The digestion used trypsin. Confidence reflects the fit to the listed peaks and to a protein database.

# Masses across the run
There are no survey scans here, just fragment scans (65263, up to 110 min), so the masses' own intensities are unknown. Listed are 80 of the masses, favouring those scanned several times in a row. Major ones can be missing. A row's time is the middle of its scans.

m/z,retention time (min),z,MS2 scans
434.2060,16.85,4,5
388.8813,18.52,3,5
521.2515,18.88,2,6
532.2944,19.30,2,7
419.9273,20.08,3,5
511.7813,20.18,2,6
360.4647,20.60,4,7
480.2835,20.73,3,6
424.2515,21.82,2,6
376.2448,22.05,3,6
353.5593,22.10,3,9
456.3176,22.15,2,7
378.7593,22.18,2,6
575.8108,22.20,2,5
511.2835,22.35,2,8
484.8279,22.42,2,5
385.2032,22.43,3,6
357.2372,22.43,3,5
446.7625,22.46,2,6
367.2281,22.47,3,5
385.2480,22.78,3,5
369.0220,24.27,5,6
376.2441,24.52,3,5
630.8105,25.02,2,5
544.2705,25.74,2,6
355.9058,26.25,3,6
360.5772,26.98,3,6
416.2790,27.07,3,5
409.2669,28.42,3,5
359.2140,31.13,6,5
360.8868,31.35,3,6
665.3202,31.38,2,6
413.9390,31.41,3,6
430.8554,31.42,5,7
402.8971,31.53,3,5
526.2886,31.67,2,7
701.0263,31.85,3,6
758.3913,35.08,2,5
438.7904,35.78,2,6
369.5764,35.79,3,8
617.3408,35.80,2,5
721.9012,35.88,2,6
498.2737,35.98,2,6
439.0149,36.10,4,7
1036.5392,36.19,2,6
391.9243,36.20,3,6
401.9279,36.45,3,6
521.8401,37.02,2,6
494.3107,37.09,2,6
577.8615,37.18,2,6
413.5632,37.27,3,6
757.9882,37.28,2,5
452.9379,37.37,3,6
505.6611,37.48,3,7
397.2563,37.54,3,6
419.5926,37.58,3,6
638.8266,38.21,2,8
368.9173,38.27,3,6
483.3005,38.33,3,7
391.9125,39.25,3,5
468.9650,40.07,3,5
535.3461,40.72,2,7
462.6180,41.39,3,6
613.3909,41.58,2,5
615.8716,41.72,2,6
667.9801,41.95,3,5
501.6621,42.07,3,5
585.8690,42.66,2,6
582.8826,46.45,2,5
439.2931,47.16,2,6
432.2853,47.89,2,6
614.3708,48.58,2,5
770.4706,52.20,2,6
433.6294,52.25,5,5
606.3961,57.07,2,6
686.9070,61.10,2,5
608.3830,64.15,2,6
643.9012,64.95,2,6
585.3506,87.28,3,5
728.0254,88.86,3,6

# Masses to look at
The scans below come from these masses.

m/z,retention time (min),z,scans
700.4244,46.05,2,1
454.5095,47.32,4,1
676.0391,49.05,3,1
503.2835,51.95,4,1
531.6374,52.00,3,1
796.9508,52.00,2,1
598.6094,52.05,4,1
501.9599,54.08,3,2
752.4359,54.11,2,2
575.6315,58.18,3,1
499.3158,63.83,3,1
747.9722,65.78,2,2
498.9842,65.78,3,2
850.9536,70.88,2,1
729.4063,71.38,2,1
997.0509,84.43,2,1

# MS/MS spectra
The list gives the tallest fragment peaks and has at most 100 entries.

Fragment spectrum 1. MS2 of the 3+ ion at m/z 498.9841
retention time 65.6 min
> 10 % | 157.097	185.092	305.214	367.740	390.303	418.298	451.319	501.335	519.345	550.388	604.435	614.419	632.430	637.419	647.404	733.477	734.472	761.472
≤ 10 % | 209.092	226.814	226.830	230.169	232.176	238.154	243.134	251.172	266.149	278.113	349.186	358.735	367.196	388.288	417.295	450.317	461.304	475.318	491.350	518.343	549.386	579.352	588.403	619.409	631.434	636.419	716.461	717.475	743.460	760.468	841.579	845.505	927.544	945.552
Proposed peptide: [TMTpro]-LTIEPSVK[TMTpro] [very high]
Identified fragments: int PS-CO 157.097 | int PS 185.092 | int IE 243.134 | whole tag 305.214 | y4-H2O++ 358.735 | y4++ 367.740 | a1 390.303 | b1 418.298 | y1 451.319 | a2 491.350 | b2-H2O 501.335 | b2 519.345 | y2 550.388 | a3 604.435 | b3-H2O 614.419 | y3-H2O 619.409 | b3 632.430 | y3 637.419 | y4-H2O 716.461 | a4 733.477 | y4 734.472 | b4-H2O 743.460 | b4 761.472 | y5-H2O 845.505 | b6-H2O 927.544 | b6 945.552

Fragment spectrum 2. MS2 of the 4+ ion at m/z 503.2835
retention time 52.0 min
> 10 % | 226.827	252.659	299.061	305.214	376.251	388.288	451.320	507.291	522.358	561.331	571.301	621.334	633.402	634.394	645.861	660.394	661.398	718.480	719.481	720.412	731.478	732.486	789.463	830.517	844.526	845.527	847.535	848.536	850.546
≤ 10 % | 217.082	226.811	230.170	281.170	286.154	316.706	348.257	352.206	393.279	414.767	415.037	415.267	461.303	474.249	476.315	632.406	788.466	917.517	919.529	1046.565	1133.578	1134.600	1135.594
Proposed peptide: [TMTpro]-AMNVSEAK[TMTpro]PMAPR [very high]
Identified fragments: y5++ 286.154 | whole tag 305.214 | a1 348.257 | b1 376.251 | y4 474.249 | b2 507.291 | y5 571.301 | b3 621.334 | y9++ 645.861 | int K[TMTpro]PM 661.398

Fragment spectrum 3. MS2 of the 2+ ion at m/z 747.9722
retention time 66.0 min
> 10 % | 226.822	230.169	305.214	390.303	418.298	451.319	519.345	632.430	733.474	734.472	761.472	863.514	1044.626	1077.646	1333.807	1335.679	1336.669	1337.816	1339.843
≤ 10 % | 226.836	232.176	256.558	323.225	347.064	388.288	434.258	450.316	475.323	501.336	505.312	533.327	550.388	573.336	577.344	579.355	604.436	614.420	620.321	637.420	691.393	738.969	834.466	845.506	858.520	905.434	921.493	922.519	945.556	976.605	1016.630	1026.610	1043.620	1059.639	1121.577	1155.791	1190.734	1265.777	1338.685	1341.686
The same neutral mass as scan 1, in a different charge state and at about the same time. Recurring here: that scan's b2, b3, b4, b6, y1, y2, y3 and y4.
Proposed peptide: [TMTpro]-LTIEPSVK[TMTpro] [very high]
Identified fragments: whole tag 305.214 | a1 390.303 | b1 418.298 | y1 451.319 | b2-H2O 501.336 | b2 519.345 | y2 550.388 | a3 604.436 | b3-H2O 614.420 | b3 632.430 | y3 637.420 | a4 733.474 | y4 734.472 | prec-H2O++ 738.969 | b4 761.472 | y5-H2O 845.506 | b5 858.520 | y5 863.514 | b6 945.556 | y6 976.605 | a7 1016.630 | b7-H2O 1026.610 | b7 1044.626 | y7-H2O 1059.639 | y7 1077.646

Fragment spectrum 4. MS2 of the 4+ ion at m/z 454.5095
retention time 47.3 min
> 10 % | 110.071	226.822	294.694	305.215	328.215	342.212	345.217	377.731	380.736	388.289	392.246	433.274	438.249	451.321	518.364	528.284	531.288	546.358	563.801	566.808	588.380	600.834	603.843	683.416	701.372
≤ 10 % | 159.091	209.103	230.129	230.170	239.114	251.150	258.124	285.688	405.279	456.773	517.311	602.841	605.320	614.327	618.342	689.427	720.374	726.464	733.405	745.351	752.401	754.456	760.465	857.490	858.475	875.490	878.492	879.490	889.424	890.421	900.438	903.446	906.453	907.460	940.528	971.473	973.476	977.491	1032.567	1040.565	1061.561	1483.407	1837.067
Proposed peptide: [TMTpro]-QLHAWN[Deamidated]ATHK[TMTpro] [very high]
Identified fragments: immonium H 110.071 | immonium W 159.091 | int HA 209.103 | int AW-CO 230.129 | int TH 239.114 | int LH 251.150 | int AW 258.124 | y2++ 294.694 | whole tag 305.215 | b3++ 342.212 | y3++ 345.217 | b4++ 377.731 | y4++ 380.736 | a1 405.279 | b1 433.274 | y5++ 438.249 | y1 451.321 | a2 518.364 | b6++ 528.284 | y6++ 531.288 | b2 546.358 | b7++ 563.801 | y7++ 566.808 | y2 588.380 | b8-H2O++ 605.320 | b8++ 614.327 | b3 683.416 | y3 689.427 | a4 726.464 | b4 754.456 | y4 760.465 | y5 875.490 | b5 940.528 | y6 1061.561

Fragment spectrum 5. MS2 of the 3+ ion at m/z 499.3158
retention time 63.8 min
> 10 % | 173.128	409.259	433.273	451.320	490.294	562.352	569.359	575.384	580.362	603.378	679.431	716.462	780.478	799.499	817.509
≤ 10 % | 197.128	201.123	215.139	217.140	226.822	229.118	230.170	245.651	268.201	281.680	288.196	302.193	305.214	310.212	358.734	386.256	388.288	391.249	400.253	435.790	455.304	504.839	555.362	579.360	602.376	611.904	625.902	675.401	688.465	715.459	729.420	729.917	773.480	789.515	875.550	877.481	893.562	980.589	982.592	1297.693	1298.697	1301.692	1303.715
Proposed peptide: [TMTpro]-QGLLTVEK[TMTpro] [very high]
Identified fragments: int TV-CO 173.128 | int LT-H2O 197.128 | int TV 201.123 | int LT 215.139 | int VE 229.118 | y2-H2O++ 281.680 | whole tag 305.214 | b1 433.273 | y1 451.320 | b2 490.294 | y2-H2O 562.352 | a3 575.384 | y2 580.362 | b3 603.378 | y3 679.431 | a4 688.465 | b4 716.462 | y4 780.478 | a5 789.515 | b5-H2O 799.499 | b5 817.509 | y5-H2O 875.550 | y5 893.562

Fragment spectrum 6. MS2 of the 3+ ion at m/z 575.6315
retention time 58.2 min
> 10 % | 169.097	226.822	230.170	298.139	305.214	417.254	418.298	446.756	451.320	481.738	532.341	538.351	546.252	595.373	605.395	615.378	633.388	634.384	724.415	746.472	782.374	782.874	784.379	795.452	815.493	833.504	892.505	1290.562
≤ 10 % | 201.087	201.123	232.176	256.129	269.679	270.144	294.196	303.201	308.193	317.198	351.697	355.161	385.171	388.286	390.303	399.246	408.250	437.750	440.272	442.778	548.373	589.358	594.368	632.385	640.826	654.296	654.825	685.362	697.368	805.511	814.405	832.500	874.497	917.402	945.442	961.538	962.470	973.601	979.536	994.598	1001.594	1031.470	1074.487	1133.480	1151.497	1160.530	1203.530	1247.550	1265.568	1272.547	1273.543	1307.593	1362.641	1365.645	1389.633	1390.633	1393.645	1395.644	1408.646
Proposed peptide: [TMTpro]-ISEEMEREIER [high]
Identified fragments: whole tag 305.214 | y5++ 351.697 | a1 390.303 | b1 418.298 | y7++ 481.738 | y8++ 546.252 | y10++ 654.296 | b8++ 654.825 | y5-NH3 685.362 | y6-NH3 814.405 | y7-NH3 945.442 | y7 962.470 | y8-NH3 1074.487 | y9-NH3 1203.530 | y10-NH3 1290.562 | y10 1307.593
Looks chimeric with: [TMTpro]-LNTLSPAEGSK[TMTpro] [z=3] - y1 451.320 | b2 532.341 | y2 538.351 | y3 595.373 | b3 633.388 | y4 724.415 | b4 746.472 | y5 795.452 | b5 833.504 | y6 892.505 | y7 979.536 | b7 1001.594

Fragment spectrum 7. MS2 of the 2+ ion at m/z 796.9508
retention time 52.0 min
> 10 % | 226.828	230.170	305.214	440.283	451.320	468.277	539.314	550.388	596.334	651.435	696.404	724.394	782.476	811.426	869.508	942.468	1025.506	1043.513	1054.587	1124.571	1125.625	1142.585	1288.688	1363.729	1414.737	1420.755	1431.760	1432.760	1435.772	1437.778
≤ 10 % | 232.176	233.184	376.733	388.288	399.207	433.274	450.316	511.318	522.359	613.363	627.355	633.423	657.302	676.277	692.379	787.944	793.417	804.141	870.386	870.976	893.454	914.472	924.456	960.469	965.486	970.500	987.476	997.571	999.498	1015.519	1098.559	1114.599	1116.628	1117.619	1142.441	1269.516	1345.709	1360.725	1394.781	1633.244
Proposed peptide: [TMTpro]-YAGQSMTVK[TMTpro] [very high]
Identified fragments: whole tag 305.214 | a1 440.283 | y1 451.320 | b1 468.277 | a2 511.318 | b2 539.314 | y2 550.388 | b3 596.334 | y3-H2O 633.423 | y3 651.435 | a4 696.404 | b4 724.394 | y4 782.476 | prec-H2O++ 787.944 | b5-H2O 793.417 | b5 811.426 | y5 869.508 | a6 914.472 | b6-H2O 924.456 | b6 942.468 | y6 997.571 | a7 1015.519 | b7-H2O 1025.506 | b7 1043.513 | y7 1054.587 | b8-H2O 1124.571 | y8 1125.625 | b8 1142.585

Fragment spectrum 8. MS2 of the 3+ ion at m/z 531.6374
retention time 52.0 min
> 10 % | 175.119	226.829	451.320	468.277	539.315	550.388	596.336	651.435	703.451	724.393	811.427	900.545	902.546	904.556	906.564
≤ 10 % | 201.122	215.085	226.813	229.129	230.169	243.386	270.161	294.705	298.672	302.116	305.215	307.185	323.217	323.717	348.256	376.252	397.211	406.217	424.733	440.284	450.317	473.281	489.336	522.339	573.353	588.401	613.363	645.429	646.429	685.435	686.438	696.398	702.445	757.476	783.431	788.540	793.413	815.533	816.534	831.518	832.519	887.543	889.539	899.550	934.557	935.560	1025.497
Same neutral mass as scan 7, at another charge and at about the same time. Shared peaks include scan 7's b1, b2, b3, b4, b5, y1, y2 and y3.
Proposed peptide: [TMTpro]-YAGQSMTVK[TMTpro] [very high]
Identified fragments: whole tag 305.215 | a1 440.284 | y1 451.320 | b1 468.277 | b2 539.315 | y2 550.388 | b3 596.336 | y3 651.435 | a4 696.398 | b4 724.393 | a5 783.431 | b5-H2O 793.413 | b5 811.427 | b7-H2O 1025.497
Looks chimeric with: [TMTpro]-AIVGGIAR [z=2] - y1 175.119 | y5 473.281 | b2 489.336 | b3 588.401 | b4 645.429 | y7 685.435 | b5 702.445 | b6 815.533

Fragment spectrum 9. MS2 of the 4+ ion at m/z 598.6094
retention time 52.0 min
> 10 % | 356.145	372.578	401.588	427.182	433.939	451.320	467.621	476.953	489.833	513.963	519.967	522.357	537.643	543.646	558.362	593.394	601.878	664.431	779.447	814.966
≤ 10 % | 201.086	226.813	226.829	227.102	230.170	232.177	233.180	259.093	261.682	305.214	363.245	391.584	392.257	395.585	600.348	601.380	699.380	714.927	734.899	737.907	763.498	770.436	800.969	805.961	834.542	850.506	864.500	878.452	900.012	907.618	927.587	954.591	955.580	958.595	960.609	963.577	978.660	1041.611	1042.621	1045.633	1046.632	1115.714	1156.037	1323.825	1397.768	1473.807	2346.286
Proposed peptide: [TMTpro]-GK[TMTpro]LAHSPEEAVAAAK[TMTpro] [very high]
Identified fragments: int EA 201.086 | int PE 227.102 | int EE 259.093 | y2++ 261.682 | whole tag 305.214 | int PEE 356.145 | b5+++ 372.578 | b6+++ 401.588 | int PEEA 427.182 | b7+++ 433.939 | y1 451.320 | b8+++ 476.953 | b4++ 489.833 | b9+++ 519.967 | y2 522.357 | b10+++ 543.646 | b5++ 558.362 | y3 593.394 | b12+++ 600.348 | b6++ 601.878 | y4 664.431 | b8++ 714.927 | y5 763.498 | b9-H2O++ 770.436 | b9++ 779.447 | b10-H2O++ 805.961 | b10++ 814.966 | y6 834.542 | b11++ 864.500 | b12++ 900.012 | b3 907.618 | y7 963.577 | b4 978.660 | b5 1115.714

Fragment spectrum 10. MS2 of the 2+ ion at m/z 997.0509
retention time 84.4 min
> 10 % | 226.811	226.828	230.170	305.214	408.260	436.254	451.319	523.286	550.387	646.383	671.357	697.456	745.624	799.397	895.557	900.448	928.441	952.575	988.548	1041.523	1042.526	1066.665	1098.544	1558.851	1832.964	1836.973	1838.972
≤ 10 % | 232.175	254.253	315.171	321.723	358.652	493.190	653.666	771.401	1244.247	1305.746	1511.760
Proposed peptide: [TMTpro]-MSFEELGPTFVK[TMTpro] [very high]
Identified fragments: whole tag 305.214 | a1 408.260 | b1 436.254 | y1 451.319 | int SFEE 493.190 | b2 523.286 | y2 550.387 | y3 697.456 | a4 771.401 | b4 799.397 | y5 895.557 | a5 900.448 | b5 928.441 | y6 952.575 | b6 1041.523 | b6 13C 1042.526 | b7 1098.544 | y9-H2O 1305.746

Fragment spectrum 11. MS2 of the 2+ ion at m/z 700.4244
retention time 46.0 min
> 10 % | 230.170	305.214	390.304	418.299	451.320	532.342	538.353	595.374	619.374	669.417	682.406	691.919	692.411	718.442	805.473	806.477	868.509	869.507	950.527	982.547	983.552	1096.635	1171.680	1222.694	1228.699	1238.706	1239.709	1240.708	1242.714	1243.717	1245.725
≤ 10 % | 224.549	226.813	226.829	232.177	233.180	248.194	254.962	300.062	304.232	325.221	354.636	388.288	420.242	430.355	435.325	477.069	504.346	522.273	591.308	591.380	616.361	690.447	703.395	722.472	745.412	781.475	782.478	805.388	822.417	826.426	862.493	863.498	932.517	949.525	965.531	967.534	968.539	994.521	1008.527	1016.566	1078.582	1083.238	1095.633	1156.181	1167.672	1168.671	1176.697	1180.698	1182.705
Proposed peptide: [TMTpro]-INSVSGSK[TMTpro] [very high]
Identified fragments: whole tag 305.214 | a1 390.304 | b1 418.299 | y1 451.320 | a2 504.346 | b2 532.342 | y2 538.353 | a3 591.380 | y3 595.374 | b3 619.374 | y4 682.406 | a4 690.447 | b4 718.442 | y5 781.475 | b5 805.473 | b6 862.493 | y6 868.509 | y6 13C 869.507 | b7 949.525 | y7-NH3 965.531 | y7 982.547

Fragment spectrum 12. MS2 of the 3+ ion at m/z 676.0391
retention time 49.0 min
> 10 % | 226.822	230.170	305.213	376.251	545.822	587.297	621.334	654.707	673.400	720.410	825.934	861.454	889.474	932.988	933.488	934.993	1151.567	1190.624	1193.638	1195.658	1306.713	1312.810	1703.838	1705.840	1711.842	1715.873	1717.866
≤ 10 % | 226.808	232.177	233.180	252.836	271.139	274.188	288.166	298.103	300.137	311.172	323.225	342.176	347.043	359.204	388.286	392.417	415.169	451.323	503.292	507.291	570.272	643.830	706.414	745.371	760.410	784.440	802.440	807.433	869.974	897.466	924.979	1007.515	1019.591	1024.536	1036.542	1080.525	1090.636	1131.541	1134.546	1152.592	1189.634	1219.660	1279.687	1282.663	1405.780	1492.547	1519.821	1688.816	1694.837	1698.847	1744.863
Relative to scan 2, this peptide measures about 15.99 Da heavier. Shared peaks include scan 2's b1, b2 and b3. Moved by the same mass: scan 2's y5 to 587.297.
Proposed peptide: [TMTpro]-AMNVSEAK[TMTpro]PMAP[Oxidation]R [high]
Identified fragments: y2-NH3 271.139 | y2 288.166 | int PMA 300.137 | whole tag 305.213 | y3-NH3 342.176 | y3 359.204 | b1 376.251 | b2 507.291 | y7++ 545.822 | y5-NH3 570.272 | y5 587.297 | b3 621.334 | b4 720.410 | y11++ 760.410 | b5 807.433 | y12++ 825.934 | b11++ 869.974 | b7 1007.515 | y6 1019.591 | y7 1090.636 | y9 1306.713 | y10 1405.780 | y11 1519.821

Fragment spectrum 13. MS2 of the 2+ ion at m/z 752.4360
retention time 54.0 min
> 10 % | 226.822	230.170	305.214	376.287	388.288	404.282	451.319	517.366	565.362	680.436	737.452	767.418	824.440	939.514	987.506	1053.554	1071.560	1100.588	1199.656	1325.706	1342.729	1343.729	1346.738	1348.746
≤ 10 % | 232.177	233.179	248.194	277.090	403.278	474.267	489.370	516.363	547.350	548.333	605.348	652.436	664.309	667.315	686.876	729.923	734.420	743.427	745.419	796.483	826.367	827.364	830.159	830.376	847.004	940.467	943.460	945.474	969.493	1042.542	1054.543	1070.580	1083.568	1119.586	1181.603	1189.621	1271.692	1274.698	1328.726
Proposed peptide: [TMTpro]-VLYGSDNK[TMTpro] [very high]
Identified fragments: whole tag 305.214 | a1 376.287 | b1 404.282 | y1 451.319 | a2 489.370 | b2 517.366 | y2-H2O 547.350 | y2-NH3 548.333 | y2 565.362 | a3 652.436 | b3 680.436 | b4 737.452 | prec-H2O++ 743.427 | y4 767.418 | y5 824.440 | b6 939.514 | y6-H2O 969.493 | y6 987.506 | b7 1053.554 | y7-NH3 1083.568 | y7 1100.588

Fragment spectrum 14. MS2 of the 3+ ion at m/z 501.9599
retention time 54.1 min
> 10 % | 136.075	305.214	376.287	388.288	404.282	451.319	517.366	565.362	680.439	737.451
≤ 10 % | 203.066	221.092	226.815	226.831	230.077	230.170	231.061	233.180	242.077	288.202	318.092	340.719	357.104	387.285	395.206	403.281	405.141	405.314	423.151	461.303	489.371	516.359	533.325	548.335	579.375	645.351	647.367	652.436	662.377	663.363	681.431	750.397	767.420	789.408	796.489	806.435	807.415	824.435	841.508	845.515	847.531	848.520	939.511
Same neutral mass as scan 13, at another charge and at about the same time. Shared peaks include that scan's b1, b2, b4, b6, y1, y2, y4 and y5.
Proposed peptide: [TMTpro]-VLYGSDNK[TMTpro] [very high]
Identified fragments: immonium Y 136.075 | int SD 203.066 | int YG 221.092 | int DN 230.077 | whole tag 305.214 | a1 376.287 | b1 404.282 | int YGSD 423.151 | y1 451.319 | a2 489.371 | b2 517.366 | y2-NH3 548.335 | y2 565.362 | a3 652.436 | y3-H2O 662.377 | y3-NH3 663.363 | b4 737.451 | y4-NH3 750.397 | y4 767.420 | y5-H2O 806.435 | y5-NH3 807.415 | y5 824.435 | b6 939.511

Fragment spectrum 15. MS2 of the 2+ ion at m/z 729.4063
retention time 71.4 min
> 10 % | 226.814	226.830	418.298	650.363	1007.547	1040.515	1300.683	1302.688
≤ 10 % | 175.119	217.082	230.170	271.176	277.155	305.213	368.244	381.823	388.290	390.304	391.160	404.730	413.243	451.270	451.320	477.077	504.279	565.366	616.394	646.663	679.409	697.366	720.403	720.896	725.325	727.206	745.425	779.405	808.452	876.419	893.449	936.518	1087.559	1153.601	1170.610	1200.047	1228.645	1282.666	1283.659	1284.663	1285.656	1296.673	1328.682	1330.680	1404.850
Proposed peptide: [TMTpro]-LFNEQAYLR [very high]
Identified fragments: y1 175.119 | y2-NH3 271.176 | whole tag 305.213 | a1 390.304 | int FNE 391.160 | b1 418.298 | y3 451.270 | b2 565.366 | y5 650.363 | b3 679.409 | prec-H2O++ 720.403 | prec-NH3++ 720.896 | y6 779.405 | b4 808.452 | y7-NH3 876.419 | y7 893.449 | b5 936.518 | b6 1007.547 | y8 1040.515 | b7 1170.610

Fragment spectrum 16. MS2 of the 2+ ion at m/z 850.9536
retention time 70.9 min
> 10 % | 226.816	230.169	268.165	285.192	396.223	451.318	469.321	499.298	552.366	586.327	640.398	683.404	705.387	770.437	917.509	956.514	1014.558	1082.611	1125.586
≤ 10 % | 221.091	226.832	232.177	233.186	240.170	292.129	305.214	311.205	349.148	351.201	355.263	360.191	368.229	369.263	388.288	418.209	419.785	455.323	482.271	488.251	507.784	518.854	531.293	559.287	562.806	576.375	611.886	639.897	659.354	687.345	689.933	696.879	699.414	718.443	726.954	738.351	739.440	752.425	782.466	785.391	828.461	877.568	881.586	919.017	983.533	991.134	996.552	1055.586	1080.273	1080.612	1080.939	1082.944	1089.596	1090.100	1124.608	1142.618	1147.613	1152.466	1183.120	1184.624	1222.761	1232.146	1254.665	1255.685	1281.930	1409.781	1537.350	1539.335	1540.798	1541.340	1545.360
Proposed peptide: YGAPGLQPFSMTK[TMTpro] [very high]
Identified fragments: b2 221.091 | int PGL 268.165 | b3 292.129 | whole tag 305.214 | int PGLQ 396.223 | y1 451.318 | y6++ 507.784 | a6 531.293 | y2 552.366 | b6 559.287 | y7-H2O++ 562.806 | a7 659.354 | y3 683.404 | b7 687.345 | y10-NH3++ 696.879 | y10++ 705.387 | y4-H2O 752.425 | y4 770.437 | y5 917.509 | y6-H2O 996.552 | y6 1014.558 | y7-H2O 1124.608 | y7-NH3 1125.586 | y7 1142.618 | y10 1409.781

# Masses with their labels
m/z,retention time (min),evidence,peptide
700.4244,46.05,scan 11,[TMTpro]-INSVSGSK[TMTpro]
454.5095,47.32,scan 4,[TMTpro]-QLHAWN[Deamidated]ATHK[TMTpro]
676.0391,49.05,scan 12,[TMTpro]-AMNVSEAK[TMTpro]PMAP[Oxidation]R
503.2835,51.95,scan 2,[TMTpro]-AMNVSEAK[TMTpro]PMAPR
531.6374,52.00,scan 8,[TMTpro]-YAGQSMTVK[TMTpro]
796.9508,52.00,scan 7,[TMTpro]-YAGQSMTVK[TMTpro]
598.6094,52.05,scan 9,[TMTpro]-GK[TMTpro]LAHSPEEAVAAAK[TMTpro]
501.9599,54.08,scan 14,[TMTpro]-VLYGSDNK[TMTpro]
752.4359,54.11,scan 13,[TMTpro]-VLYGSDNK[TMTpro]
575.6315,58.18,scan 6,[TMTpro]-ISEEMEREIER
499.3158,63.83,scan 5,[TMTpro]-QGLLTVEK[TMTpro]
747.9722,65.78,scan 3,[TMTpro]-LTIEPSVK[TMTpro]
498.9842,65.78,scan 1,[TMTpro]-LTIEPSVK[TMTpro]
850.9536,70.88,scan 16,YGAPGLQPFSMTK[TMTpro]
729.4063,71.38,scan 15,[TMTpro]-LFNEQAYLR
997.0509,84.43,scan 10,[TMTpro]-MSFEELGPTFVK[TMTpro]